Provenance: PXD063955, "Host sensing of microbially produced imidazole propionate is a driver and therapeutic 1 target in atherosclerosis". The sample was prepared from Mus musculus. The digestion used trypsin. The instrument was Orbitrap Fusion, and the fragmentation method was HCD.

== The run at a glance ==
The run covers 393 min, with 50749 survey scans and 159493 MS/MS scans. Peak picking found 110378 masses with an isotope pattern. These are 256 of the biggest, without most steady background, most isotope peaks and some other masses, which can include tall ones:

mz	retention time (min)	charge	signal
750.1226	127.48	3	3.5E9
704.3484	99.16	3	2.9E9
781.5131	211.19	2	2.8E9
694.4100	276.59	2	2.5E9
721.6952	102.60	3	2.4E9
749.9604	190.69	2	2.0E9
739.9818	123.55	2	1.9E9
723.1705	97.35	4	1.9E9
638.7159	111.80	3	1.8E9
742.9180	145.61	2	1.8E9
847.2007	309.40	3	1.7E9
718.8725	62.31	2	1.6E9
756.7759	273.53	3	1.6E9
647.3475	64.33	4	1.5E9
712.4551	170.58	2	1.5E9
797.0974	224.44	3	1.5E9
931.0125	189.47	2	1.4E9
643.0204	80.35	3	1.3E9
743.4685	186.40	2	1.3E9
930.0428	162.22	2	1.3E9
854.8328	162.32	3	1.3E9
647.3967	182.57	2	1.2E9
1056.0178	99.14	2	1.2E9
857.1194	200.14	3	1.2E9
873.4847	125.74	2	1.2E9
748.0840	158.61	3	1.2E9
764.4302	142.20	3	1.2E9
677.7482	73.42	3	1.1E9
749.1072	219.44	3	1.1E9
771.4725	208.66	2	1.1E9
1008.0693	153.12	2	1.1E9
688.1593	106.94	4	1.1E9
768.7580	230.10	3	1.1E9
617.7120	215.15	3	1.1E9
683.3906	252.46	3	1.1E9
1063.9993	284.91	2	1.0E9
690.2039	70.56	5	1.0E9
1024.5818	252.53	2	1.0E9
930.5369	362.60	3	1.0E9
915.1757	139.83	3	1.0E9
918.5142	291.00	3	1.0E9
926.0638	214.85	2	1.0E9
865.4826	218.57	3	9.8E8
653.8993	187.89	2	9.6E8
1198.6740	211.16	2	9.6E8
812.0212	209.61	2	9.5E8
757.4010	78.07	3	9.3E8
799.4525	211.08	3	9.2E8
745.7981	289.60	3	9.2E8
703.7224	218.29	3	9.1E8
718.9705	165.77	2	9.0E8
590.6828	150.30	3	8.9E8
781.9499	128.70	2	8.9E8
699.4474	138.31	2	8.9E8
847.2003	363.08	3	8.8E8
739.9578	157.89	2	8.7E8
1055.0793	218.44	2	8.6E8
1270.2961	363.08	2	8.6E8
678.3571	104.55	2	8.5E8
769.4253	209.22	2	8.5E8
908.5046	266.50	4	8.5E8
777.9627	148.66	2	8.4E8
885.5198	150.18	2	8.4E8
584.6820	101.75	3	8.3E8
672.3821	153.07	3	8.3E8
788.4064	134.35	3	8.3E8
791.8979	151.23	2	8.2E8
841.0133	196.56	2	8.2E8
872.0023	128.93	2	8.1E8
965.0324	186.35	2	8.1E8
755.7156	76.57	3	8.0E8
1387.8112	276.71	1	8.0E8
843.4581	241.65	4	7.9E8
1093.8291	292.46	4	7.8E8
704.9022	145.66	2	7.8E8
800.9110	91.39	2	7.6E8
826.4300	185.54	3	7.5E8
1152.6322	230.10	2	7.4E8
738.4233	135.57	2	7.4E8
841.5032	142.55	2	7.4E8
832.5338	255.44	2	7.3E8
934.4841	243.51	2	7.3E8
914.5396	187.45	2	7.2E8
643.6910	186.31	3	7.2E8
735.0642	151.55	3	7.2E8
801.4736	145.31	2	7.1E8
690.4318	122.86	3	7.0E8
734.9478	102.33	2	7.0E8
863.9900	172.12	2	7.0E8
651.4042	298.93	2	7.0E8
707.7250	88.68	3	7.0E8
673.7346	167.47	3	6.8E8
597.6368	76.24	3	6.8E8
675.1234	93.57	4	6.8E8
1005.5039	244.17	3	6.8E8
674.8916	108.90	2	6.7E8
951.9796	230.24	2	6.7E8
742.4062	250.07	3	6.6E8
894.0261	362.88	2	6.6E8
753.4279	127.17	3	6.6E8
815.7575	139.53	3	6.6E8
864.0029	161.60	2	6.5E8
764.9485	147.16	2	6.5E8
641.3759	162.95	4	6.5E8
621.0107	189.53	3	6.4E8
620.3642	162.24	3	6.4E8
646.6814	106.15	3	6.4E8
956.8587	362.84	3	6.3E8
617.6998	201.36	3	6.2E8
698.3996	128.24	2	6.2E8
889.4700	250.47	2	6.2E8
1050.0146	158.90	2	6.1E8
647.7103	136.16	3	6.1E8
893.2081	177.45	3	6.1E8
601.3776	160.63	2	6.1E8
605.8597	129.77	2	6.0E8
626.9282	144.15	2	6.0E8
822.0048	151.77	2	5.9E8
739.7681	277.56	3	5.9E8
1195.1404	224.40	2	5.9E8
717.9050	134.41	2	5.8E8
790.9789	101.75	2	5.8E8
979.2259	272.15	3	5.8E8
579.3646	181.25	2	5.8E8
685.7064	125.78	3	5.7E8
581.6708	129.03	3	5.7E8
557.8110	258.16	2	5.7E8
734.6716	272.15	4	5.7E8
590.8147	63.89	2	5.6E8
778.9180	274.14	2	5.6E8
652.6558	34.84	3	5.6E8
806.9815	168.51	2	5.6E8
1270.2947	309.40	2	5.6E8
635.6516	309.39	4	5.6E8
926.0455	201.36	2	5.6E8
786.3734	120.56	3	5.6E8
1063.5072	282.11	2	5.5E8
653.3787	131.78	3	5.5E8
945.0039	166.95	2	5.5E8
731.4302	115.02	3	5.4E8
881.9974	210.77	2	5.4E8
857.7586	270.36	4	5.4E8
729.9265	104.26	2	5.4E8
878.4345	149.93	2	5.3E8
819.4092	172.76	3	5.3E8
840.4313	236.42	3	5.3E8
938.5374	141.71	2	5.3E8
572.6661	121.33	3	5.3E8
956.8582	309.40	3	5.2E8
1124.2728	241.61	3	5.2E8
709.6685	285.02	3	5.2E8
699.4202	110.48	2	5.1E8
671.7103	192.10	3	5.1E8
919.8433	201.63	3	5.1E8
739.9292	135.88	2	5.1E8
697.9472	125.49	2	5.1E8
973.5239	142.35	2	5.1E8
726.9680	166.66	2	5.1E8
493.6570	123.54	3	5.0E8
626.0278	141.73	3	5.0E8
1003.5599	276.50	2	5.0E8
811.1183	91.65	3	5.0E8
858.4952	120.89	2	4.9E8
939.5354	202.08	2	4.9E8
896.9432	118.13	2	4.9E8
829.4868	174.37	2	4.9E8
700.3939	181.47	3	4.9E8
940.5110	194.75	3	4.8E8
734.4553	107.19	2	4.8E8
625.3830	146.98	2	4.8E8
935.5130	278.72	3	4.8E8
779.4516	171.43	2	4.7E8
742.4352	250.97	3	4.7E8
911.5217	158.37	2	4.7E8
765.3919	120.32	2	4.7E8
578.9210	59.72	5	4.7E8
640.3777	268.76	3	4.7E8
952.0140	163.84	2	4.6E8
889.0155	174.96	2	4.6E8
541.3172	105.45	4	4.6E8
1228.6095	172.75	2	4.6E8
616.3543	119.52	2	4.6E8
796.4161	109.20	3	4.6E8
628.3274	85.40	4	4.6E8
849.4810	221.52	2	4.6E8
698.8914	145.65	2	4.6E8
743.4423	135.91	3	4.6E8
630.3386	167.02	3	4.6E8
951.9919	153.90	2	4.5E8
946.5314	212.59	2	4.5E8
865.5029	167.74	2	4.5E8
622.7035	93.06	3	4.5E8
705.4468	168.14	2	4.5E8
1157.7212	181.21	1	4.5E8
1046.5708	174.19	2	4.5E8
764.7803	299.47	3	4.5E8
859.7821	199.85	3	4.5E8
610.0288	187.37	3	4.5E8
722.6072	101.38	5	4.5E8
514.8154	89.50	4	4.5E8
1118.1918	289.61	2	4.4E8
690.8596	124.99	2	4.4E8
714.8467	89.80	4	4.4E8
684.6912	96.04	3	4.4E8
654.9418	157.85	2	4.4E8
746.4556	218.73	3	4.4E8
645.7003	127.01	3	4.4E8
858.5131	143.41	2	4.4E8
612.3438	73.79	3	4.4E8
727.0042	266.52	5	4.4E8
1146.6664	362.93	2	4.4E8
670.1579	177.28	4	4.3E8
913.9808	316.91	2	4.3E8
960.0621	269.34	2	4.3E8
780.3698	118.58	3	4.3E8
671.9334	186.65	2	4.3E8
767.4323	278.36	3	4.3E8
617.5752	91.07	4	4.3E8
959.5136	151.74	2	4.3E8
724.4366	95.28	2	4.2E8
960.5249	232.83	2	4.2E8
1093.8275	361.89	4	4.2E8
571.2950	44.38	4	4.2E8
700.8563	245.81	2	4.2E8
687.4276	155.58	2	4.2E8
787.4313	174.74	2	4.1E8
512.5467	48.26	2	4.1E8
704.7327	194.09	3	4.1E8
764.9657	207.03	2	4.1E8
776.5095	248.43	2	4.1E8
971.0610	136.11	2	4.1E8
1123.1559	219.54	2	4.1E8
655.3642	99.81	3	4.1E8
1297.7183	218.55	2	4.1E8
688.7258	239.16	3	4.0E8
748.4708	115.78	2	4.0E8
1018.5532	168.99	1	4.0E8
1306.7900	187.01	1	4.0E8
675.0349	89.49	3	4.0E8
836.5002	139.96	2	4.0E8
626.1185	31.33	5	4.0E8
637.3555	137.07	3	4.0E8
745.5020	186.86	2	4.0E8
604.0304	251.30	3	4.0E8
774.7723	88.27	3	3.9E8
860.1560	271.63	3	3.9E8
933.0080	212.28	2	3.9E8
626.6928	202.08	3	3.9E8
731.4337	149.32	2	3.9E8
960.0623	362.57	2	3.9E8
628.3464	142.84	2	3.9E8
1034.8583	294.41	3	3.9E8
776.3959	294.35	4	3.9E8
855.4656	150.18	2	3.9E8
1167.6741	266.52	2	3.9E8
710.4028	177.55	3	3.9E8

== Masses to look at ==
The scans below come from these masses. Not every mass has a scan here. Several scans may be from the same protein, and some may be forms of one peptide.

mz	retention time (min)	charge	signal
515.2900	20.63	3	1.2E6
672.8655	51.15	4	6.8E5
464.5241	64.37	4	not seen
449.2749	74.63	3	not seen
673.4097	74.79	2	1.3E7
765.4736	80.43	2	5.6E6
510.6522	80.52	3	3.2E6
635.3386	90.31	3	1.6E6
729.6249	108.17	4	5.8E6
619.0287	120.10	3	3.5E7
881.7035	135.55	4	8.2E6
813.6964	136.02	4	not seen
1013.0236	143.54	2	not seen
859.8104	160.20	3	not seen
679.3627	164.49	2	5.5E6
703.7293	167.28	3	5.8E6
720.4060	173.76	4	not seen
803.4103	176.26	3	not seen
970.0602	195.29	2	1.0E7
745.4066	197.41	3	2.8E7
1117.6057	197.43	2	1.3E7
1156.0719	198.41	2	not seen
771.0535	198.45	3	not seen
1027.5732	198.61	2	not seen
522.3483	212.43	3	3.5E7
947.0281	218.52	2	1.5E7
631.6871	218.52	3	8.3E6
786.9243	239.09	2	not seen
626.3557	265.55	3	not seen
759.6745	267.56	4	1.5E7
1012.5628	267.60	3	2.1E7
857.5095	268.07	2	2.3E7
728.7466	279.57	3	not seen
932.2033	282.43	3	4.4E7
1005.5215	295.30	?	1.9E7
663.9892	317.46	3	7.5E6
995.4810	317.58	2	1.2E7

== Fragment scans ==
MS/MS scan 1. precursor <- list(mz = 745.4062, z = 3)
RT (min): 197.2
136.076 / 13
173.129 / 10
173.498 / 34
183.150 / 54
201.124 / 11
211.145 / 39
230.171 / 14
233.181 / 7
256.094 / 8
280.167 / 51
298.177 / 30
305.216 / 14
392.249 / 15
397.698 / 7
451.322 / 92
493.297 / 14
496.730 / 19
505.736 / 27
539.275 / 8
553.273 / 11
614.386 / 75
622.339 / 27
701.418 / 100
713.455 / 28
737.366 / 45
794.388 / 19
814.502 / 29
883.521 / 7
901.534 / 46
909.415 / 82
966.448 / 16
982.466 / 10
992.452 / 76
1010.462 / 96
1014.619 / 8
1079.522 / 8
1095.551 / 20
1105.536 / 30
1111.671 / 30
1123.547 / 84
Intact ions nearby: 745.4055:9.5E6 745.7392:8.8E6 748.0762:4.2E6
Peak labels:
immonium Y	136.076
int. LS-CO	173.129
int. LP-CO	183.150
int. LS	201.124
int. LP	211.145
int. PLS-H2O	280.167
int. PLS	298.177
whole tag	305.216
b1	392.249
y1	451.322
b2	493.297
y2	614.386
b3	622.339
y3	701.418
b4	737.366
b5	794.388
y4	814.502
y5-H2O	883.521
y5	901.534
b6	909.415
a7	982.466
b7-H2O	992.452
b7	1010.462
y6	1014.619
a8	1095.551
b8-H2O	1105.536
y7	1111.671
b8	1123.547
ID: [TMTpro]-STEDGDTLPLSLSYK[TMTpro] 0.99
Protein: Diphosphomevalonate decarboxylase (Mvd, Q99JF5)

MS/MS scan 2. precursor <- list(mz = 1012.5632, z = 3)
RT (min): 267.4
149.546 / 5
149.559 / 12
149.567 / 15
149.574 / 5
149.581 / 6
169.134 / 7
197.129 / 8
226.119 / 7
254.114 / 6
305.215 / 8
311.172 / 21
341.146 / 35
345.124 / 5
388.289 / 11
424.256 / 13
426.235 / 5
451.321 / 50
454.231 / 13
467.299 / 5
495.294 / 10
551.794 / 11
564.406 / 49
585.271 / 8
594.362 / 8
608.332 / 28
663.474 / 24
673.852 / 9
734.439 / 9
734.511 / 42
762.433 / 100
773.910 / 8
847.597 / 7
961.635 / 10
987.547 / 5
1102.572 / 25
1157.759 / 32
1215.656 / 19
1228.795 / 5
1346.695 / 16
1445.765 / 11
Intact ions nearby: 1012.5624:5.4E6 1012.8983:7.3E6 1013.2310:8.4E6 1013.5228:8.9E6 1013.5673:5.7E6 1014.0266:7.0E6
Peak labels:
int. PV-CO	169.134
int. PV	197.129
int. PQ	226.119
whole tag	305.215
int. PVN	311.172
int. PQD	341.146
int. PVNI	424.256
y1	451.321
int. PQDL	454.231
int. PVNIA	495.294
b7^2	551.794
y2	564.406
int. PQDLM	585.271
int. PVNIAV	594.362
b8^2	608.332
y3	663.474
b9^2	673.852
a4	734.439
y4	734.511
b4	762.433
b11^2	773.910
y5	847.597
y6	961.635
b6	987.547
b7	1102.572
y8	1157.759
b8	1215.656
y9	1228.795
b9	1346.695
b10	1445.765
ID: [Acetyl]-ASEK[TMTpro]PQDLMVTC[Carbamidomethyl]TAPVNIAVIK[TMTpro] 0.99
Protein: Diphosphomevalonate decarboxylase (Mvd, Q99JF5)

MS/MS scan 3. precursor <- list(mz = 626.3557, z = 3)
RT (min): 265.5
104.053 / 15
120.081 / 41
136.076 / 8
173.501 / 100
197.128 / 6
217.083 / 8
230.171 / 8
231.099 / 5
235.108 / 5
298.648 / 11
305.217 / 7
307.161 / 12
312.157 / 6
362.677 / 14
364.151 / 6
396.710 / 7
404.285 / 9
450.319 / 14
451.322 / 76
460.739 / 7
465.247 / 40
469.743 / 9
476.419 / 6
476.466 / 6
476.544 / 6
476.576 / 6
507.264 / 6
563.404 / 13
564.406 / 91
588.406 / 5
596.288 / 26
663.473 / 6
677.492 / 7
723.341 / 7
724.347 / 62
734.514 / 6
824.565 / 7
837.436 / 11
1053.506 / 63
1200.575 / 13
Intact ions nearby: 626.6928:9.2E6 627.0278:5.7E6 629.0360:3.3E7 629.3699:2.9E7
Peak labels:
immonium M	104.053
immonium F	120.081
int. TD	217.083
whole tag	305.217
int. TDF	364.151
y1	451.322
b1	465.247
y2	564.406
b2	596.288
y3	677.492
b3	724.347
y4	824.565
b4	837.436
b6	1053.506
b7	1200.575
ID: [TMTpro]-C[Carbamidomethyl]MQLTDFILK[TMTpro] 0.99
Protein: Large ribosomal subunit protein eL14 (Rpl14, Q9CR57)

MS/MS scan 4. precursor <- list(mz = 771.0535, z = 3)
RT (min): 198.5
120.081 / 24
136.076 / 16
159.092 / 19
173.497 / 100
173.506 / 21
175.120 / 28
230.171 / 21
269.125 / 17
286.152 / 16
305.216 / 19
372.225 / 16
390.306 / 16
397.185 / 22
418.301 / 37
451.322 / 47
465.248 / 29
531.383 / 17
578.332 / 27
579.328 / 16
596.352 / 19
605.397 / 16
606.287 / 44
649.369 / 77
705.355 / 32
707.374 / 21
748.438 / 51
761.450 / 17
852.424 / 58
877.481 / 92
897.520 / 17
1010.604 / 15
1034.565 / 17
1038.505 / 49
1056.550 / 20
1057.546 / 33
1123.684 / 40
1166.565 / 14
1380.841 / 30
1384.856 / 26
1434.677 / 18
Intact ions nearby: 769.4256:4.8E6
Peak labels:
immonium F	120.081
immonium W	159.092
y1	175.120
int. PGN	269.125
whole tag	305.216
int. PGNQ	397.185
b1	465.248
b2	578.332
y6	606.287
b3	649.369
y7	705.355
b4	748.438
y8	852.424
b5	877.481
y9	1038.505
y10	1166.565
y13	1434.677
ID: [TMTpro]-C[Carbamidomethyl]IAVEPGNQWFVTGSADR 0.99
Protein: Pleiotropic regulator 1 (Plrg1, Q922V4)

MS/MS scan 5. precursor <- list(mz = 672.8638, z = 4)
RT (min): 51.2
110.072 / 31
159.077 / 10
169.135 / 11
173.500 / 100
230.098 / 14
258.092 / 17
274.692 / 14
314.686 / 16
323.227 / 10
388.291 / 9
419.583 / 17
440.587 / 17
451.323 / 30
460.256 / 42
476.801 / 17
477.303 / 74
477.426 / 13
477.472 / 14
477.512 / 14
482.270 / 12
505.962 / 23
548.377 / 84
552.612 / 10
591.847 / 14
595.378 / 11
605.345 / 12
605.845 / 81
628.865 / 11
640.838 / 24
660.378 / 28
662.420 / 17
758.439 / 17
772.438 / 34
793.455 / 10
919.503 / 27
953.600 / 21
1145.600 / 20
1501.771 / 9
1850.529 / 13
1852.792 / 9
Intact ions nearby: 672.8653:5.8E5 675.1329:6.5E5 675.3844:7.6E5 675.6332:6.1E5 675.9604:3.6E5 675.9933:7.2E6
Peak labels:
immonium H	110.072
int. PC[Carbamidomethyl]-CO	230.098
int. PC[Carbamidomethyl]	258.092
y2^2	274.692
y1	451.323
y5^2	460.256
b3^2	477.303
b7^3	482.270
y2	548.377
b5^2	605.845
y3	662.420
b8^2	772.438
y5	919.503
b3	953.600
y7	1145.600
ID: [TMTpro]-TK[TMTpro]DPC[Carbamidomethyl]HPVPEPC[Carbamidomethyl]NPK[TMTpro] 0.99
Protein: Cornifin-A (Sprr1a, Q62266)

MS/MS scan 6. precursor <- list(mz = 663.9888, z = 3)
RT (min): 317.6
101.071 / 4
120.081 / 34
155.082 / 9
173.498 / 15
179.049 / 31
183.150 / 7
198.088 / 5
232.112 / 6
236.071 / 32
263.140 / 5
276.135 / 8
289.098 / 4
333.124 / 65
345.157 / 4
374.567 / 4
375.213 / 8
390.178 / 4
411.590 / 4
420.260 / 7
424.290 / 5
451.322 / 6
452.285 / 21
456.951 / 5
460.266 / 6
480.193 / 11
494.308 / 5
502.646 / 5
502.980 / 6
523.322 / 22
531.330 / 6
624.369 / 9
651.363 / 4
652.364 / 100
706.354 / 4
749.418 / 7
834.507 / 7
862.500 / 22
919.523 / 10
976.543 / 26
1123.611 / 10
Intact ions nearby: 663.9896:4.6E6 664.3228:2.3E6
Peak labels:
immonium Q	101.071
immonium F	120.081
int. PG	155.082
y1	179.049
y2	236.071
int. FQ	276.135
int. QC[Carbamidomethyl]	289.098
y3	333.124
int. GGFQ	390.178
a1	424.290
b1	452.285
y4	480.193
b2	523.322
a3	624.369
b3	652.364
b4	749.418
a5	834.507
b5	862.500
b6	919.523
b7	976.543
b8	1123.611
ID: [TMTpro]-FAEPIGGFQC[Carbamidomethyl]VFPGC[Carbamidomethyl] 0.99
Protein: Protein phosphatase methylesterase 1 (Ppme1, Q8BVQ5)

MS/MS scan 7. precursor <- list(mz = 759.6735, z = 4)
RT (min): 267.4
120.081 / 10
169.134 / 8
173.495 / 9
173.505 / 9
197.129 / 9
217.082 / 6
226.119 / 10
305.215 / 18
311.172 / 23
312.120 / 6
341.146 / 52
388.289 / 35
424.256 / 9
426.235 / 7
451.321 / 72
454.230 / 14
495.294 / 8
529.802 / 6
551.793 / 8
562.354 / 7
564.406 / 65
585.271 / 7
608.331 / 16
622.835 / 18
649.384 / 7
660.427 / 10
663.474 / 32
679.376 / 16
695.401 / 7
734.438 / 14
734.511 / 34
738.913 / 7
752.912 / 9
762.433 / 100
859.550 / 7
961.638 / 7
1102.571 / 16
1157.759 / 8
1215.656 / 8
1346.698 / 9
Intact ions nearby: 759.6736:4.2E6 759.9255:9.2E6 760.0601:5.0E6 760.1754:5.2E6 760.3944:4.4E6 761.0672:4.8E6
The same neutral mass as scan 2, at another charge and at about the same time. The peaks in common include scan 2's b8^2, b9, y1, y2, y3, y4, y6 and y8.
Peak labels:
int. PV-CO	169.134
int. PV	197.129
int. SE	217.082
int. PQ	226.119
whole tag	305.215
int. PVN	311.172
b3-H2O	312.120
int. PQD	341.146
int. PVNI	424.256
y1	451.321
int. PQDL	454.230
int. PVNIA	495.294
b7^2	551.793
int. EK[TMTpro]	562.354
y2	564.406
int. PQDLM	585.271
b8^2	608.331
int. SEK[TMTpro]	649.384
y3	663.474
a4	734.438
y4	734.511
b4	762.433
y6	961.638
b7	1102.571
y8	1157.759
b8	1215.656
b9	1346.698
ID: [Acetyl]-ASEK[TMTpro]PQDLMVTC[Carbamidomethyl]TAPVNIAVIK[TMTpro] 0.90
Protein: Diphosphomevalonate decarboxylase (Mvd, Q99JF5)

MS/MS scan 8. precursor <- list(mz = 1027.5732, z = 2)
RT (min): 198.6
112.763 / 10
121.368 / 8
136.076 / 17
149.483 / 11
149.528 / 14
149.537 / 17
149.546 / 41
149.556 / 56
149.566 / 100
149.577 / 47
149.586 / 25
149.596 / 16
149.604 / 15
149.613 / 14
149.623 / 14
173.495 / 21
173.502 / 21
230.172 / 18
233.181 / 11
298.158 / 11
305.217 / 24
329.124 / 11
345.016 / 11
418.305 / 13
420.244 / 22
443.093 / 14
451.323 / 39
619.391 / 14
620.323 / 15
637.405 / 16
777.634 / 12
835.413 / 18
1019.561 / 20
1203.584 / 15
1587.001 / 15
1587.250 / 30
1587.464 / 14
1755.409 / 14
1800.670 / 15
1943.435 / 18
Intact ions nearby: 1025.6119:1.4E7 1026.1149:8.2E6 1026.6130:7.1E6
Peak labels:
whole tag	305.217
b1	420.244
y1	451.323
y2-H2O	619.391
b3	620.323
y2	637.405
b5	835.413
ID: [TMTpro]-DAESQLVLQEWK[TMTpro] 0.70
Protein: 5'-nucleotidase domain-containing protein 3 (Nt5dc3, Q3UHB1), if the peptide is right

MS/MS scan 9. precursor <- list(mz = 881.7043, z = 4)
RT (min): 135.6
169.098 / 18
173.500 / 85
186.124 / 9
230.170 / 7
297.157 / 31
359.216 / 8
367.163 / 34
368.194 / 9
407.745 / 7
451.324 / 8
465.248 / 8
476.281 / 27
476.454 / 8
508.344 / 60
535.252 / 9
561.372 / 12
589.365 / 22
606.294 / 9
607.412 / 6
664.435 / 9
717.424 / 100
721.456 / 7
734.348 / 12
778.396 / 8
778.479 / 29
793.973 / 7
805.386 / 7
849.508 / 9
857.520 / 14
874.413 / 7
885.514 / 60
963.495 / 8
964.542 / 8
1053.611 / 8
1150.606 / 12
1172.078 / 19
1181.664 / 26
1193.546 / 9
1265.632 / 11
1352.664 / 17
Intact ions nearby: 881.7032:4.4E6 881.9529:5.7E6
Peak labels:
int. PA	169.098
int. QPA	297.157
int. PPGD	367.163
int. APAQ	368.194
y1	451.324
int. PAPAQ	465.248
b2	476.281
y2	508.344
int. PPGDPA	535.252
a3	561.372
b3	589.365
y3	607.412
y4	664.435
b4	717.424
y5	721.456
y6	778.479
y7	849.508
a6	857.520
b6	885.514
y8	964.542
b8	1053.611
y10	1150.606
y23^2	1172.078
b9	1181.664
y11	1265.632
y12	1352.664
ID: [TMTpro]-GNLQPAPAQPPGDPAAQASVSN[Deamidated]GEDAGGGVGK[TMTpro] 0.98
Protein: Ubiquitin domain-containing protein UBFD1 (Ubfd1, Q78JW9)

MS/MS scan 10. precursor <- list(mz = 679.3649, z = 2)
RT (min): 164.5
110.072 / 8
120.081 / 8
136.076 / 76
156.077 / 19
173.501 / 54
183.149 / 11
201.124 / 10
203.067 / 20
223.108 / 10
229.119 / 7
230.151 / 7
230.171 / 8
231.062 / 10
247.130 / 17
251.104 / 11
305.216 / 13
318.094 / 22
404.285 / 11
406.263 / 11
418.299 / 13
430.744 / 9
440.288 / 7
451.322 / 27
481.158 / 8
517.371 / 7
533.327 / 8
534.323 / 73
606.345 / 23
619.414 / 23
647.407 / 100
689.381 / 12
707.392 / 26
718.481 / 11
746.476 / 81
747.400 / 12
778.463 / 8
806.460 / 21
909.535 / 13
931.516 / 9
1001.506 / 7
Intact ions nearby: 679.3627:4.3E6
Peak labels:
immonium Y	136.076
int. SD	203.067
int. YS-CO	223.108
y2-H2O	229.119
int. DD	231.062
y2	247.130
int. YS	251.104
whole tag	305.216
int. SDD	318.094
b1	406.263
int. YSDD	481.158
b2	534.323
a3	619.414
b3	647.407
a4	718.481
b4	746.476
b5	909.535
ID: [TMTpro]-TQIVYSDDL 0.99
Protein: Negative elongation factor E (Nelfe, P19426)

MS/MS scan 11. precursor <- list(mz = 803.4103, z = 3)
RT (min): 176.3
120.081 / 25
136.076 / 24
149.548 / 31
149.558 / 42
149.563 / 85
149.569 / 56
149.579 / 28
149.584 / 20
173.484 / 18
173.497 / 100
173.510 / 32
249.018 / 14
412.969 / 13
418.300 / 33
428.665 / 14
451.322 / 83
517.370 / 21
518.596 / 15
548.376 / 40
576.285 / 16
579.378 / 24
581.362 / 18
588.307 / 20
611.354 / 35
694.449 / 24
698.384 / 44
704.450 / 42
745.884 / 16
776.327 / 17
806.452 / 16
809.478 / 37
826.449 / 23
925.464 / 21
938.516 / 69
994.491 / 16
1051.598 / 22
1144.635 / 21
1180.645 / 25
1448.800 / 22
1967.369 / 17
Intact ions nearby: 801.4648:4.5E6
Peak labels:
immonium Y	136.076
b1	418.300
y1	451.322
b2	581.362
y2	611.354
b3	694.449
y3	698.384
b4	809.478
y5	826.449
b5	938.516
b6	1051.598
b7	1180.645
ID: [TMTpro]-LYLDELEGSGNSGASC[Carbamidomethyl]K[TMTpro] 0.99
Protein: Golgi-associated PDZ and coiled-coil motif-containing protein (Gopc, Q8BH60)

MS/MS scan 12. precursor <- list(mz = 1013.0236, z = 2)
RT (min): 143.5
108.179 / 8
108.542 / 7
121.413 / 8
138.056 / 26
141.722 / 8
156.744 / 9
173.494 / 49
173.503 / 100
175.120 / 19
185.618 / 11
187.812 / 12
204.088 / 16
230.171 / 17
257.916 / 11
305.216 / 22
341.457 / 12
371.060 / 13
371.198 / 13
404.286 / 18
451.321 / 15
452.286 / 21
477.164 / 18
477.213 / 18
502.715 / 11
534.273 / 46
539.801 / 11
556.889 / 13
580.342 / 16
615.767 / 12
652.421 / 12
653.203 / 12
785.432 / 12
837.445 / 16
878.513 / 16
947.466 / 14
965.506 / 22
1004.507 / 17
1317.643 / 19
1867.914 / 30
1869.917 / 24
Peak labels:
y1	175.120
whole tag	305.216
b1	452.286
y4	534.273
b2	580.342
b4	837.445
y8	947.466
b5	965.506
prec-NH3^2	1004.507
y11	1317.643
ID: [TMTpro]-FQQEQLAVQDEMVR 0.99
Protein: MICOS complex subunit Mic25 (Chchd6, Q91VN4)

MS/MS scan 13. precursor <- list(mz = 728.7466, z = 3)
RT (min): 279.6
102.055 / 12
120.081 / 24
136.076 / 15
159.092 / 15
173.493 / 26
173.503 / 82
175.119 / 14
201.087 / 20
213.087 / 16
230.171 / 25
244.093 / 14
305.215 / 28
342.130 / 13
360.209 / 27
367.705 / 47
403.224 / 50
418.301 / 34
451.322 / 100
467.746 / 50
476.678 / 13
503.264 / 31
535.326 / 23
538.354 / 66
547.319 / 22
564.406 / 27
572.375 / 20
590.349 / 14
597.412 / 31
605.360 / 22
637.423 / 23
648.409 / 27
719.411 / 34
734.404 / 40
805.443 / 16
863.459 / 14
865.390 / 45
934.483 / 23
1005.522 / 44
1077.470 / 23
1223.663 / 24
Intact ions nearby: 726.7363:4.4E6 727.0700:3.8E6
Peak labels:
immonium E	102.055
y1	175.119
whole tag	305.215
b2	547.319
y5	597.412
y13^2	719.411
y11	1223.663
ID: [TMTpro]-NQLSTLPDELGDLPLVR 0.65
Protein: Leucine-rich repeat and calponin homology domain-containing protein 4 (Lrch4, Q921G6), if the peptide is right
Apparently also in the isolation window: [TMTpro]-SAAAEAEAILQDAVSK[TMTpro] [z=3] - y1 451.322, y2 538.354, b4 605.360, y3 637.423, b5 734.404, b6 805.443, b7 934.483, b8 1005.522

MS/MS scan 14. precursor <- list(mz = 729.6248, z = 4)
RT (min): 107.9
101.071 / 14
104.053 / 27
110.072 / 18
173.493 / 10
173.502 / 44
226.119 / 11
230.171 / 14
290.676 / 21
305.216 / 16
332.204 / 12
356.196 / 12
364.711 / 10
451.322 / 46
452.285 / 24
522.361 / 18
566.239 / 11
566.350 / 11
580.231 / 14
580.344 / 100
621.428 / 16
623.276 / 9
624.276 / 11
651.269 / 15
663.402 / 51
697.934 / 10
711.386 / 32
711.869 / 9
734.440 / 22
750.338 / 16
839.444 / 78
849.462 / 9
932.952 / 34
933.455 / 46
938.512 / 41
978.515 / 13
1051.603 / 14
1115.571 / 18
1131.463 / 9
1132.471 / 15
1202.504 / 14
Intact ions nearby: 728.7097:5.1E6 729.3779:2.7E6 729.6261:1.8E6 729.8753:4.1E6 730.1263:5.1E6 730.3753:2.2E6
Peak labels:
immonium Q	101.071
immonium M	104.053
immonium H	110.072
int. PQ	226.119
whole tag	305.216
y3^2	332.204
y1	451.322
b1	452.285
y2	566.350
int. PQC[Carbamidomethyl]GH	580.231
b2	580.344
int. PQC[Carbamidomethyl]GHA	651.269
y3	663.402
b3	711.386
y10^2	711.869
y4	734.440
b4	839.444
y5	849.462
y14^2	932.952
y14^2 isotope	933.455
b5	938.512
y6	978.515
b6	1051.603
y7	1115.571
ID: [TMTpro]-FQMQVLPQC[Carbamidomethyl]GHAVHEDAPDK[TMTpro] 0.99
Protein: Protein phosphatase methylesterase 1 (Ppme1, Q8BVQ5)

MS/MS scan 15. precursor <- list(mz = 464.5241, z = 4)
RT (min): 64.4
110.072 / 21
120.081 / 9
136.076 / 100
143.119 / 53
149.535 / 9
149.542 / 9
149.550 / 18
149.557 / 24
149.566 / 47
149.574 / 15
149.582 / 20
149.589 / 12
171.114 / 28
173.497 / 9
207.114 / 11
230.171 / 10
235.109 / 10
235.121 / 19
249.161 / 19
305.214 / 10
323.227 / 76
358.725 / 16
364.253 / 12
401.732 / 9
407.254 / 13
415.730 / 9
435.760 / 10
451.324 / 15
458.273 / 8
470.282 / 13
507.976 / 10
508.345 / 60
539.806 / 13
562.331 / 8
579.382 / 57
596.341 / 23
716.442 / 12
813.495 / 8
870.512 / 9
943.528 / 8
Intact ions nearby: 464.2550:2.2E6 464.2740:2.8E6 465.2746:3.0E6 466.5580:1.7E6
Peak labels:
immonium H	110.072
immonium F	120.081
immonium Y	136.076
whole tag	305.214
y4^2	358.725
y5^2	407.254
y6^2	435.760
y1	451.324
y2	508.345
y3	579.382
y4	716.442
y5	813.495
y6	870.512
ID: [TMTpro]-VAYISFGPHAGK[TMTpro] 0.99
Protein: Large ribosomal subunit protein eL14 (Rpl14, Q9CR57)

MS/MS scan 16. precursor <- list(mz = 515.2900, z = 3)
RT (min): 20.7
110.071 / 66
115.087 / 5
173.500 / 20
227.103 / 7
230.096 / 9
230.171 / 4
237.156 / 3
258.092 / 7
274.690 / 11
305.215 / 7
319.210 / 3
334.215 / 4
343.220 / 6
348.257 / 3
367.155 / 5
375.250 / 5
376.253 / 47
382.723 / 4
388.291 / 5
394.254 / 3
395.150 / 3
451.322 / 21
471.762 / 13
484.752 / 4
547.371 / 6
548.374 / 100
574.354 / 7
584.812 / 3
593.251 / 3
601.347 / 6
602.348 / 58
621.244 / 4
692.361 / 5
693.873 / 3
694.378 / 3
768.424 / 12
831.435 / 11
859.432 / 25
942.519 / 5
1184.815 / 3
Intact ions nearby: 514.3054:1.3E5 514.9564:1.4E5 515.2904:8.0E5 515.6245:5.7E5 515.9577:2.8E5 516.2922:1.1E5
Peak labels:
immonium H	110.071
int. PE	227.103
int. PC[Carbamidomethyl]-CO	230.096
int. PC[Carbamidomethyl]	258.092
y2^2	274.690
whole tag	305.215
y3^2	343.220
a1	348.257
b1	376.253
int. PC[Carbamidomethyl]H	395.150
y1	451.322
y5^2	471.762
y2	548.374
a3	574.354
y7^2	584.812
b3	602.348
int. PEPC[Carbamidomethyl]H	621.244
a5	831.435
b5	859.432
y5	942.519
ID: [TMTpro]-APEPC[Carbamidomethyl]HPK[TMTpro] 0.99
Protein: Cornifin-A (Sprr1a, Q62266) (or a close relative)

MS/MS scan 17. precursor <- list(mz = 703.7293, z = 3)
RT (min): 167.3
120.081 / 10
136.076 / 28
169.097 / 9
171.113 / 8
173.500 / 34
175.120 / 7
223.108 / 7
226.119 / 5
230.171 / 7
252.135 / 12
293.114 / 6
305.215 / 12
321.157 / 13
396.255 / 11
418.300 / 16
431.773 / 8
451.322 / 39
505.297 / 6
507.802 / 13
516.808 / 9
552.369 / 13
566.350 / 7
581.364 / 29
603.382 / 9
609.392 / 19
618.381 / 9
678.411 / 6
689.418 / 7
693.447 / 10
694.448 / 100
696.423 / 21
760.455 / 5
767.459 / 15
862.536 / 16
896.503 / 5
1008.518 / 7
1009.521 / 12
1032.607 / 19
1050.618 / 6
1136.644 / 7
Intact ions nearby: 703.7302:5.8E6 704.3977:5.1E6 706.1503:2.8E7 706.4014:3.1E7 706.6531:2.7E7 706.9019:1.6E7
Peak labels:
immonium Y	136.076
int. PA	169.097
int. YE	293.114
whole tag	305.215
b1	418.300
y1	451.322
y2	552.369
b2	581.364
y3	609.392
y4-H2O	678.411
b3	694.448
y4	696.423
y5	767.459
b5	862.536
y6	896.503
b7-H2O	1032.607
b7	1050.618
ID: [TMTpro]-LYLPATSYEASGTK[TMTpro] 0.99
Protein: Leucine-rich repeat-containing protein 41 (Lrrc41, Q8K1C9)

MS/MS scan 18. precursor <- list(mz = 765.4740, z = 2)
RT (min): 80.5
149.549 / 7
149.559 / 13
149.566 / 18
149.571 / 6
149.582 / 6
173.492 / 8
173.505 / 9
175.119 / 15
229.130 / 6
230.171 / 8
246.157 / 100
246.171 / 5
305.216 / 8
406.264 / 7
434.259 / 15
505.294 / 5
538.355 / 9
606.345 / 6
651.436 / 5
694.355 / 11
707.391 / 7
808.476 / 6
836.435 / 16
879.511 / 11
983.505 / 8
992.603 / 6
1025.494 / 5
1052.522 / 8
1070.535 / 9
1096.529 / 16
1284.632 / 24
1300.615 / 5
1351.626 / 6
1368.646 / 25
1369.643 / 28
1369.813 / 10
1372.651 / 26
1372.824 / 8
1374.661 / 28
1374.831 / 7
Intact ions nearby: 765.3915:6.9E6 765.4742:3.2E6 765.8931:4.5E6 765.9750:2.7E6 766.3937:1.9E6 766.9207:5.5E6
Peak labels:
whole tag	305.216
b1	406.264
y2	538.355
y3	651.436
b5	808.476
b6	879.511
b7	992.603
ID: [TMTpro]-TTTTVAISK[TMTpro] 0.90
Protein: Diphosphomevalonate decarboxylase (Mvd, Q99JF5)
Apparently also in the isolation window: [TMTpro]-EATTEFSVDAR [z=2] - y1 175.119, y2 246.157, b2 505.294, b3 606.345, y6 694.355, b4 707.391, b5 836.435, b6 983.505, y9 1025.494, b7 1070.535, y10 1096.529, b9 1284.632

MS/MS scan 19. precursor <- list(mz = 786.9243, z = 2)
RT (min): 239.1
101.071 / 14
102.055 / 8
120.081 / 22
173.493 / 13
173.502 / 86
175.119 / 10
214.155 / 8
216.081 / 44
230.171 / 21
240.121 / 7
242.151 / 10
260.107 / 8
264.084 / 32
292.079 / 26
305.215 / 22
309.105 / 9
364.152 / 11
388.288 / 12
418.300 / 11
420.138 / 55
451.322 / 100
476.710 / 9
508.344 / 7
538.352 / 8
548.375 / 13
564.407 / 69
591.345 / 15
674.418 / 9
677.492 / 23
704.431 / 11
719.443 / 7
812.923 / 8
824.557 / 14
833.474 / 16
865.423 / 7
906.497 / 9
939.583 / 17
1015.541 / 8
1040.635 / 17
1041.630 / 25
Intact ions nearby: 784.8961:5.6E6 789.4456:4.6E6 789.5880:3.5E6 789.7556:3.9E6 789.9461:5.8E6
Compared with scan 3, this peptide measures about 304.21 Da lighter. The peaks in common include scan 3's y1, y2, y3 and y4. Shifted by that mass: that scan's b2 to 292.079, b3 to 420.138.
Peak labels:
immonium Q	101.071
immonium F	120.081
int. QL-CO	214.155
int. QL	242.151
int. MQ	260.107
a2	264.084
b2	292.079
whole tag	305.215
int. TDF	364.152
b3	420.138
y1	451.322
y2	564.407
y3	677.492
y4	824.557
y5	939.583
y6	1040.635
ID: C[Carbamidomethyl]MQLTDFILK[TMTpro] 0.99
Protein: Large ribosomal subunit protein eL14 (Rpl14, Q9CR57)

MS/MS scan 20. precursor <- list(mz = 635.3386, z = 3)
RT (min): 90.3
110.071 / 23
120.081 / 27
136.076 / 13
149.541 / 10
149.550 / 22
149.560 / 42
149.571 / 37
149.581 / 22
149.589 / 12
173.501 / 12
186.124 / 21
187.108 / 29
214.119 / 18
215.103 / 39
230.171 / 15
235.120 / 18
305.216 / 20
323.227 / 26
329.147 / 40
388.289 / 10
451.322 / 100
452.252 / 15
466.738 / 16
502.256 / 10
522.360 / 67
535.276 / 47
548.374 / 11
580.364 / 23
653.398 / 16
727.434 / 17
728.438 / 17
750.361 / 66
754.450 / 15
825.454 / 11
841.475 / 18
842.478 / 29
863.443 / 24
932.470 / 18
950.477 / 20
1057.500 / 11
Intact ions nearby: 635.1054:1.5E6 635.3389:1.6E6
Peak labels:
whole tag	305.216
y1	451.322
y2	522.360
y3	653.398
b4	750.361
y4	754.450
b5	863.443
b6-H2O	932.470
b6	950.477
ID: [TMTpro]-NSEDLSAETMAK[TMTpro] 0.99
Protein: Protein phosphatase methylesterase 1 (Ppme1, Q8BVQ5)

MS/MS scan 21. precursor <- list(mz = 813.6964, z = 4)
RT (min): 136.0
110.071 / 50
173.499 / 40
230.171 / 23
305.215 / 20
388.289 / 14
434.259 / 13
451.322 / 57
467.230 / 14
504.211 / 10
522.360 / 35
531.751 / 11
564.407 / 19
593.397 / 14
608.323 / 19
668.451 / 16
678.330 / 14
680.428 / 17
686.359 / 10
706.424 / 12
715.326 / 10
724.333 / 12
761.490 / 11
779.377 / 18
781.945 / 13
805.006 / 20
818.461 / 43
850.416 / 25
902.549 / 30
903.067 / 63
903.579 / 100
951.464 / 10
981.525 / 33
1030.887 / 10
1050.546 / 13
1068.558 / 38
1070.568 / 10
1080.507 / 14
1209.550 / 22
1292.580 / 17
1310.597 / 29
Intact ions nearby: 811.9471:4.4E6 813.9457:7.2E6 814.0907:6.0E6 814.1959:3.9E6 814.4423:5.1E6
Peak labels:
immonium H	110.071
whole tag	305.215
b1	434.259
y1	451.322
y2	564.407
y6^2	668.451
b3	678.330
int. SWK[TMTpro]	706.424
b10-H2O^2	715.326
b10^2	724.333
y7^2	761.490
b4	779.377
y8^2	805.006
b5	850.416
int. PVSWK[TMTpro]	902.549
y10^2	903.067
b6	951.464
b7	1080.507
b8	1209.550
b9-H2O	1292.580
b9	1310.597
ID: [TMTpro]-EDETATEETHPVSWK[TMTpro]PEIIK[TMTpro] 0.99
Protein: Pleiotropic regulator 1 (Plrg1, Q922V4)

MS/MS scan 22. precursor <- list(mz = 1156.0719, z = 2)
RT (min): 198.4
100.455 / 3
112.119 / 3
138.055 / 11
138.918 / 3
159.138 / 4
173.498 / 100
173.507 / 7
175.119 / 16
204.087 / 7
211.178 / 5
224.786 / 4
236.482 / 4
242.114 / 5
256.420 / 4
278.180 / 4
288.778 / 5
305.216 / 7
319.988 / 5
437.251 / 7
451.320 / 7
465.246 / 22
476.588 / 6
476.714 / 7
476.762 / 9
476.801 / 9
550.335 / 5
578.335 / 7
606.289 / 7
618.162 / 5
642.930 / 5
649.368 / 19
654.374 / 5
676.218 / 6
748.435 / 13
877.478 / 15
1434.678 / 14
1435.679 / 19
The same neutral mass as scan 4, at another charge and at about the same time. Recurring here: scan 4's b1, b2, b3, b4, b5, y1, y6 and y13.
Peak labels:
y1	175.119
whole tag	305.216
a1	437.251
b1	465.246
a2	550.335
b2	578.335
y6	606.289
b3	649.368
b4	748.435
b5	877.478
y13	1434.678
y13 isotope	1435.679
ID: [TMTpro]-C[Carbamidomethyl]IAVEPGNQWFVTGSADR 0.90
Protein: Pleiotropic regulator 1 (Plrg1, Q922V4)

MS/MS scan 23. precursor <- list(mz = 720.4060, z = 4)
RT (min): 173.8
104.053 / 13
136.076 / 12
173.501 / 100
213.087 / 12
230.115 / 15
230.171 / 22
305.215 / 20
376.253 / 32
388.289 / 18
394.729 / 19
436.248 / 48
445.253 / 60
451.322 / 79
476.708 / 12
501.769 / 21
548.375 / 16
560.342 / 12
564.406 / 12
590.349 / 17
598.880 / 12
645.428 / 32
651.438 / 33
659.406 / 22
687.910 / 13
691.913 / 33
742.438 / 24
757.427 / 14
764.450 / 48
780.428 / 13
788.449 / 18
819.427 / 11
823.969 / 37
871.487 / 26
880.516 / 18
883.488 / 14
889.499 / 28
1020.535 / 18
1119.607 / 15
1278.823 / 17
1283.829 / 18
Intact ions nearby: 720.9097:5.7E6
Peak labels:
immonium M	104.053
immonium Y	136.076
whole tag	305.215
b1	376.253
int. TMVL	445.253
y1	451.322
b3	560.342
y5^2	598.880
b4	659.406
y7^2	691.913
y8^2	742.438
y4	764.450
b5	788.449
y9^2	823.969
b6-H2O	871.487
y10^2	880.516
b6	889.499
b7	1020.535
b8	1119.607
ID: [TMTpro]-APSVETMVLYTGEK[TMTpro]PSEK[TMTpro] 0.99
Protein: Large ribosomal subunit protein bL32m (Mrpl32, Q9DCI9)

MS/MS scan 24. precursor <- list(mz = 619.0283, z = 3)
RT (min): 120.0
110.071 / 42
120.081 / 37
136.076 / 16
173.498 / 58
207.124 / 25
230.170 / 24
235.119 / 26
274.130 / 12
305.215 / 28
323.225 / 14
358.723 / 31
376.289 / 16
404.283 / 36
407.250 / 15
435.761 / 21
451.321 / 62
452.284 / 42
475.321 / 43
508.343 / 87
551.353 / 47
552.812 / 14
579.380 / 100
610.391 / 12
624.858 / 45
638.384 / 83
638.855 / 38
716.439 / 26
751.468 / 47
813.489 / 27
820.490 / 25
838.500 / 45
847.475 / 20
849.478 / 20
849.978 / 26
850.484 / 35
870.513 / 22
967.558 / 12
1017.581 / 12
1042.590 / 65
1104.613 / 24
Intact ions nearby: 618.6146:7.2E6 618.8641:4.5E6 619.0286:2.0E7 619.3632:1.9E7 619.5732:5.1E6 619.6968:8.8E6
Same neutral mass as scan 15, in a different charge state, but 56 min later. Recurring here: scan 15's y2, y3, y4, y4^2, y5, y5^2, y6 and y6^2.
Peak labels:
immonium H	110.071
immonium F	120.081
immonium Y	136.076
int. PH-CO	207.124
int. PH	235.119
whole tag	305.215
y4^2	358.723
a1	376.289
b1	404.283
y5^2	407.250
y6^2	435.761
y1	451.321
b2	475.321
y2	508.343
y8^2	552.812
y3	579.380
a3	610.391
b3	638.384
b9^2	638.855
y4	716.439
b4	751.468
y5	813.489
b5-H2O	820.490
b5	838.500
y6	870.513
b6-H2O	967.558
y7	1017.581
b7	1042.590
y8	1104.613
ID: [TMTpro]-VAYISFGPHAGK[TMTpro] 0.99
Protein: Large ribosomal subunit protein eL14 (Rpl14, Q9CR57)

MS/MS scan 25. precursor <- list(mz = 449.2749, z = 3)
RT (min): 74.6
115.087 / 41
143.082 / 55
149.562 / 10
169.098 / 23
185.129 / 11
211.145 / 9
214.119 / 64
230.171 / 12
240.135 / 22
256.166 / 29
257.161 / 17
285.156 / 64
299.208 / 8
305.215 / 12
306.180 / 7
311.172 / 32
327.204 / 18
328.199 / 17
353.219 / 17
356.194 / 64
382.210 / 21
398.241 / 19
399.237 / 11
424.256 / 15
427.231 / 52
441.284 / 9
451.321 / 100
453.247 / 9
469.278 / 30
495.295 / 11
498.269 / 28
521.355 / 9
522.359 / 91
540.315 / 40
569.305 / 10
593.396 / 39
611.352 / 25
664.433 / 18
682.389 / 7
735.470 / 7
Peak labels:
a2	115.087
b2	143.082
int. AI	185.129
int. AAA	214.119
b3	256.166
int. AAAA	285.156
a4	299.208
whole tag	305.215
b4	327.204
b5	398.241
a6	441.284
y1	451.321
b6	469.278
y2	522.359
b7	540.315
y3	593.396
b8	611.352
y4	664.433
b9	682.389
y5	735.470
ID: AAIAAAAAAAAAK[TMTpro] 0.99
Protein: Large ribosomal subunit protein eL14 (Rpl14, Q9CR57)

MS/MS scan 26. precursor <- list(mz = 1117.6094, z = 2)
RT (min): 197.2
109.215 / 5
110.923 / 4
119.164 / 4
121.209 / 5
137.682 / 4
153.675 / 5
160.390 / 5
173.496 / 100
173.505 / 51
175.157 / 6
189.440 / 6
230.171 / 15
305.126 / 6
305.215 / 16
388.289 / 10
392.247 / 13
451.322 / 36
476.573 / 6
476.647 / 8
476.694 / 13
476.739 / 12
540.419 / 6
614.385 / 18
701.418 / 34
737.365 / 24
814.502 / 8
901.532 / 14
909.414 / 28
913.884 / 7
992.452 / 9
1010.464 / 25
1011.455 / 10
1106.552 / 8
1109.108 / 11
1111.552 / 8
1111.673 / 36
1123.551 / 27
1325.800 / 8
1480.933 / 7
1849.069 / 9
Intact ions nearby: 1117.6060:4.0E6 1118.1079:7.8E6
The same neutral mass as scan 1, at another charge and at about the same time. Recurring here: scan 1's b7, b8, y1, y2, y3, y4, y5 and y7.
Peak labels:
whole tag	305.215
b1	392.247
y1	451.322
y2	614.385
y3	701.418
b4	737.365
y4	814.502
y5	901.532
b6	909.414
b7-H2O	992.452
b7	1010.464
y7	1111.673
b8	1123.551
y9	1325.800
ID: [TMTpro]-STEDGDTLPLSLSYK[TMTpro] 0.99
Protein: Diphosphomevalonate decarboxylase (Mvd, Q99JF5)

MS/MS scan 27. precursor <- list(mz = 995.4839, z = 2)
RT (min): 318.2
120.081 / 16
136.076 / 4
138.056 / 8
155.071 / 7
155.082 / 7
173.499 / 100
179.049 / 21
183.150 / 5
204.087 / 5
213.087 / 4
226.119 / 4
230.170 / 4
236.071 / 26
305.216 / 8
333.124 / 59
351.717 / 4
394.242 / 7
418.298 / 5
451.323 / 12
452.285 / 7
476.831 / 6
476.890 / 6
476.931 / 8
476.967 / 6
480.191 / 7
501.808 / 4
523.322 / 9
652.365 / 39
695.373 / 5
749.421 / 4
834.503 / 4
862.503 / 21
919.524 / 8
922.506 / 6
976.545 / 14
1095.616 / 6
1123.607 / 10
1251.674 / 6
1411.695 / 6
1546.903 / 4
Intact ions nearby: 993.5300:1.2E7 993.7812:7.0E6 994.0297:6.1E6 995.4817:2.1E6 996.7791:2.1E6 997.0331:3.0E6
The same neutral mass as scan 6, at another charge. The peaks in common include that scan's b5, b6, b7, b8, y1, y2, y3 and y4.
Peak labels:
immonium F	120.081
int. PG	155.082
y1	179.049
y2	236.071
whole tag	305.216
y3	333.124
b1	452.285
y4	480.191
b2	523.322
b3	652.365
b4	749.421
a5	834.503
b5	862.503
b6	919.524
b7	976.545
a8	1095.616
b8	1123.607
b9	1251.674
b10	1411.695
ID: [TMTpro]-FAEPIGGFQC[Carbamidomethyl]VFPGC[Carbamidomethyl] 0.99
Protein: Protein phosphatase methylesterase 1 (Ppme1, Q8BVQ5)

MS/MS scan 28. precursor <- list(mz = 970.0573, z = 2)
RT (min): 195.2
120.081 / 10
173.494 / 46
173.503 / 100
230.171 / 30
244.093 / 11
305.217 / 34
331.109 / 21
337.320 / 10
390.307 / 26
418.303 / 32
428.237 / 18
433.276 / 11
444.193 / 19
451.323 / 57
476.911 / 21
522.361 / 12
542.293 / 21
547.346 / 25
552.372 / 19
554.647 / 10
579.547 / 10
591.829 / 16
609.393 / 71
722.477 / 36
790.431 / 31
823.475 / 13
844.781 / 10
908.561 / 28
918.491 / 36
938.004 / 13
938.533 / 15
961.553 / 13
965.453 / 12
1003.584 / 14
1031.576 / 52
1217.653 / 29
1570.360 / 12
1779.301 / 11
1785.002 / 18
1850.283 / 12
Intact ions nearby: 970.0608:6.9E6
Peak labels:
int. QD	244.093
whole tag	305.217
a1	390.307
b1	418.303
y1	451.323
b2	547.346
y2	552.372
y3	609.393
y4	722.477
b4	790.431
y5	908.561
b5	918.491
prec-NH3^2	961.553
a6	1003.584
b6	1031.576
b7	1217.653
ID: [TMTpro]-LEQDQLWIGTK[TMTpro] 0.99
Protein: Ubiquitin domain-containing protein UBFD1 (Ubfd1, Q78JW9)

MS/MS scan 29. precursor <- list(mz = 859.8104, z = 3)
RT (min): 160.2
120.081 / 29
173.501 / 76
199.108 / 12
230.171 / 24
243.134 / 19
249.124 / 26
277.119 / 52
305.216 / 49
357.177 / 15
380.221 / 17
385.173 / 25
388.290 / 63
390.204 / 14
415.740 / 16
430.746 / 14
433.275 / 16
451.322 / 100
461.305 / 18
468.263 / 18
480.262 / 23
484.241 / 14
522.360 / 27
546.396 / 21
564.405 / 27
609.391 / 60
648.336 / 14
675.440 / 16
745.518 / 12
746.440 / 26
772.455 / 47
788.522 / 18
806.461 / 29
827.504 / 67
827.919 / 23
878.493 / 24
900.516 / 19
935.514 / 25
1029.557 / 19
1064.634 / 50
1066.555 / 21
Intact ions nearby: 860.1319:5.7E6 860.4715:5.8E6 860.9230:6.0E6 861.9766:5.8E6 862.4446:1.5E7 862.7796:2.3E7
Peak labels:
whole tag	305.216
b1	433.275
y1	451.322
y2-H2O	546.396
y2	564.405
b6	878.493
b7	935.514
b8	1066.555
ID: [TMTpro]-QTGSTVGMQTSVETSTLLK[TMTpro] selected as M+1 0.90
Protein: Diphosphomevalonate decarboxylase (Mvd, Q99JF5)

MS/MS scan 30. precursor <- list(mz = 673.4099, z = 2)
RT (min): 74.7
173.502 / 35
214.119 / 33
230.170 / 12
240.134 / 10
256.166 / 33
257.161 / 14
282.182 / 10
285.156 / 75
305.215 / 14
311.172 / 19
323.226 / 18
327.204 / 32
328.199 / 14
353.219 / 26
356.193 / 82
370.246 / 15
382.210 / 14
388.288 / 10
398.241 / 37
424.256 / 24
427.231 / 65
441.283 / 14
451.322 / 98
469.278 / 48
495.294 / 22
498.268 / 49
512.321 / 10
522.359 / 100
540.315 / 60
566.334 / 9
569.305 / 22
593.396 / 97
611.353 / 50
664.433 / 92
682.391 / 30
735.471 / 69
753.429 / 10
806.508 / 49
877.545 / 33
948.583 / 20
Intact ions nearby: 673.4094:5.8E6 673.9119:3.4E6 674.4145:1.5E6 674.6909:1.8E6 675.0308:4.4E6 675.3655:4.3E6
Same neutral mass as scan 25, in a different charge state and at about the same time. Recurring here: that scan's b7, b8, b9, y1, y2, y3, y4 and y5.
Peak labels:
int. AAA	214.119
b3	256.166
int. AAAA	285.156
whole tag	305.215
b4	327.204
a5	370.246
b5	398.241
a6	441.283
y1	451.322
b6	469.278
a7	512.321
y2	522.359
b7	540.315
y3	593.396
b8	611.353
y4	664.433
b9	682.391
y5	735.471
b10	753.429
y6	806.508
y7	877.545
y8	948.583
ID: AAIAAAAAAAAAK[TMTpro] 0.99
Protein: Large ribosomal subunit protein eL14 (Rpl14, Q9CR57)

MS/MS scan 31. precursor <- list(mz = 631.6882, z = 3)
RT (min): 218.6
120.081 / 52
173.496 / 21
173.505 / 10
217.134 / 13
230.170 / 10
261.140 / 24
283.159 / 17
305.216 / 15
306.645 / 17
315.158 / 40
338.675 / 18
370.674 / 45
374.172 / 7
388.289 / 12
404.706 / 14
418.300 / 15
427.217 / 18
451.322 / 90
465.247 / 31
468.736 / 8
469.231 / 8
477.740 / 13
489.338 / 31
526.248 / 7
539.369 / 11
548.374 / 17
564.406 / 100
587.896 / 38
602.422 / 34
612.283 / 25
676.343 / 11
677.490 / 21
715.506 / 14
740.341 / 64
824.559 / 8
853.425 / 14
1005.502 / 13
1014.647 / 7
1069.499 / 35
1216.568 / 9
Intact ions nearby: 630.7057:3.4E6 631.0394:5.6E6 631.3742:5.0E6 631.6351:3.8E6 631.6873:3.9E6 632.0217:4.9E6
Against scan 3, this peptide measures about 16.00 Da heavier. Shared peaks include scan 3's b1, y1, y2, y3 and y4. Shifted by that mass: that scan's b2 to 612.283, b3 to 740.341, b4 to 853.425, b6 to 1069.499, b7 to 1216.568.
Peak labels:
immonium F	120.081
whole tag	305.216
y1	451.322
b1	465.247
y2	564.406
b2	612.283
b3-CH4SO	676.343
y3	677.490
b3	740.341
y4	824.559
b4	853.425
b6-CH4SO	1005.502
b6	1069.499
b7	1216.568
ID: [TMTpro]-C[Carbamidomethyl]M[Oxidation]QLTDFILK[TMTpro] 0.99
Protein: Large ribosomal subunit protein eL14 (Rpl14, Q9CR57)

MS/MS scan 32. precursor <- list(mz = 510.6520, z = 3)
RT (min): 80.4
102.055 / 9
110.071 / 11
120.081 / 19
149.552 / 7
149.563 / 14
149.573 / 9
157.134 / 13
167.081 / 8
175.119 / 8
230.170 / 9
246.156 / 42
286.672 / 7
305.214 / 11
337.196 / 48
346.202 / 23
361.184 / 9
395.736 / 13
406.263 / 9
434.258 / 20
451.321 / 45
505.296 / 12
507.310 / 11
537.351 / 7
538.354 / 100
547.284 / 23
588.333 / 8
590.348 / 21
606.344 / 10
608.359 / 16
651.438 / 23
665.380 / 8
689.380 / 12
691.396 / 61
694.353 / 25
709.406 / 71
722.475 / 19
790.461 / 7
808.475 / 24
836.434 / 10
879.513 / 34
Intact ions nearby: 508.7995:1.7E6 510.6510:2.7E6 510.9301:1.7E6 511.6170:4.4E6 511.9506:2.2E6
Same neutral mass as scan 18, at another charge and at about the same time. The peaks in common include that scan's b1, b5, b6, y2 and y3.
Peak labels:
whole tag	305.214
b1	406.263
y1	451.321
b2	507.310
y2	538.354
b3-H2O	590.348
b3	608.359
y3	651.438
b4-H2O	691.396
b4	709.406
y4	722.475
b5-H2O	790.461
b5	808.475
b6	879.513
ID: [TMTpro]-TTTTVAISK[TMTpro] 0.99
Protein: Diphosphomevalonate decarboxylase (Mvd, Q99JF5)

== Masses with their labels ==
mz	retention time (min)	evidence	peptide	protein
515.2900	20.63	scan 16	[TMTpro]-APEPC[Carbamidomethyl]HPK[TMTpro]	Sprr1a (or a close relative)
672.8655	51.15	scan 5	[TMTpro]-TK[TMTpro]DPC[Carbamidomethyl]HPVPEPC[Carbamidomethyl]NPK[TMTpro]	Sprr1a
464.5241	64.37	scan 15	[TMTpro]-VAYISFGPHAGK[TMTpro]	Rpl14
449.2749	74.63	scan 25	AAIAAAAAAAAAK[TMTpro]	Rpl14
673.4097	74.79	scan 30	AAIAAAAAAAAAK[TMTpro]	Rpl14
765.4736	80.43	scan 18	[TMTpro]-TTTTVAISK[TMTpro]	Mvd
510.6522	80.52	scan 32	[TMTpro]-TTTTVAISK[TMTpro]	Mvd
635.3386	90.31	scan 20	[TMTpro]-NSEDLSAETMAK[TMTpro]	Ppme1
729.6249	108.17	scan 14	[TMTpro]-FQMQVLPQC[Carbamidomethyl]GHAVHEDAPDK[TMTpro]	Ppme1
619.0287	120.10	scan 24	[TMTpro]-VAYISFGPHAGK[TMTpro]	Rpl14
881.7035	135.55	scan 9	[TMTpro]-GNLQPAPAQPPGDPAAQASVSN[Deamidated]GEDAGGGVGK[TMTpro]	Ubfd1
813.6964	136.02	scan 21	[TMTpro]-EDETATEETHPVSWK[TMTpro]PEIIK[TMTpro]	Plrg1
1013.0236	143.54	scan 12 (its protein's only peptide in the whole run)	[TMTpro]-FQQEQLAVQDEMVR	Chchd6 (rests on one peptide)
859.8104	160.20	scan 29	[TMTpro]-QTGSTVGMQTSVETSTLLK[TMTpro] selected as M+1	Mvd
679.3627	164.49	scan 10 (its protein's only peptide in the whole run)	[TMTpro]-TQIVYSDDL	Nelfe (rests on one peptide)
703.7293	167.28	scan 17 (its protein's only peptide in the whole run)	[TMTpro]-LYLPATSYEASGTK[TMTpro]	Lrrc41 (rests on one peptide)
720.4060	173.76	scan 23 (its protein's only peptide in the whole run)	[TMTpro]-APSVETMVLYTGEK[TMTpro]PSEK[TMTpro]	Mrpl32 (rests on one peptide)
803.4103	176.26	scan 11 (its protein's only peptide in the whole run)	[TMTpro]-LYLDELEGSGNSGASC[Carbamidomethyl]K[TMTpro]	Gopc (rests on one peptide)
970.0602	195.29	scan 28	[TMTpro]-LEQDQLWIGTK[TMTpro]	Ubfd1
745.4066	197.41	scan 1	[TMTpro]-STEDGDTLPLSLSYK[TMTpro]	Mvd
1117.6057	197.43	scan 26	[TMTpro]-STEDGDTLPLSLSYK[TMTpro]	Mvd
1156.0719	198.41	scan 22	[TMTpro]-C[Carbamidomethyl]IAVEPGNQWFVTGSADR	Plrg1
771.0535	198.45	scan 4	[TMTpro]-C[Carbamidomethyl]IAVEPGNQWFVTGSADR	Plrg1
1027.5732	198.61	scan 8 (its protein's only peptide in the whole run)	[TMTpro]-DAESQLVLQEWK[TMTpro] (uncertain)	Nt5dc3, if the peptide is right (rests on one peptide)
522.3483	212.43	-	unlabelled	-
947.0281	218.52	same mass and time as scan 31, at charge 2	[TMTpro]-C[Carbamidomethyl]M[Oxidation]QLTDFILK[TMTpro]	Rpl14
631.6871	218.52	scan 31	[TMTpro]-C[Carbamidomethyl]M[Oxidation]QLTDFILK[TMTpro]	Rpl14
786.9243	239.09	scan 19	C[Carbamidomethyl]MQLTDFILK[TMTpro]	Rpl14
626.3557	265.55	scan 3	[TMTpro]-C[Carbamidomethyl]MQLTDFILK[TMTpro]	Rpl14
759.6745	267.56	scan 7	[Acetyl]-ASEK[TMTpro]PQDLMVTC[Carbamidomethyl]TAPVNIAVIK[TMTpro]	Mvd
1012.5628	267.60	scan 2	[Acetyl]-ASEK[TMTpro]PQDLMVTC[Carbamidomethyl]TAPVNIAVIK[TMTpro]	Mvd
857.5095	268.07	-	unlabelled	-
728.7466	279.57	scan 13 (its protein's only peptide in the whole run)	[TMTpro]-NQLSTLPDELGDLPLVR (uncertain)	Lrch4, if the peptide is right (rests on one peptide)
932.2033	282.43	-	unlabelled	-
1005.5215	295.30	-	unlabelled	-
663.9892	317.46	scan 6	[TMTpro]-FAEPIGGFQC[Carbamidomethyl]VFPGC[Carbamidomethyl]	Ppme1
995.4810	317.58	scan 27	[TMTpro]-FAEPIGGFQC[Carbamidomethyl]VFPGC[Carbamidomethyl]	Ppme1

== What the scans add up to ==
- Scans 1, 2, 7, 18, 26, 29 and 32: 4 peptides of Diphosphomevalonate decarboxylase (Mvd, Q99JF5). These scans cover residues 2-23, 51-59, 96-110 and 209-227 of its 401 residues.
- Scans 3, 15, 19, 24, 25, 30 and 31: 3 peptides of Large ribosomal subunit protein eL14 (Rpl14, Q9CR57). These scans cover residues 12-23, 54-63 and 148-160 of its 217 residues.
- Scans 4, 21 and 22: 2 peptides of Pleiotropic regulator 1 (Plrg1, Q922V4). These scans cover residues 208-225 and 490-509 of its 513 residues.
- Scans 5 and 16: 2 peptides of Cornifin-A (Sprr1a, Q62266). These scans cover residues 37-51 and 60-67 of its 144 residues. 1 of the peptides could also come from a close relative.
- Scans 6, 14, 20 and 27: 3 peptides of Protein phosphatase methylesterase 1 (Ppme1, Q8BVQ5). These scans cover residues 122-133, 339-358 and 372-386 of its 386 residues.
- Scans 9 and 28: 2 peptides of Ubiquitin domain-containing protein UBFD1 (Ubfd1, Q78JW9). These scans cover residues 111-142 and 294-304 of its 368 residues.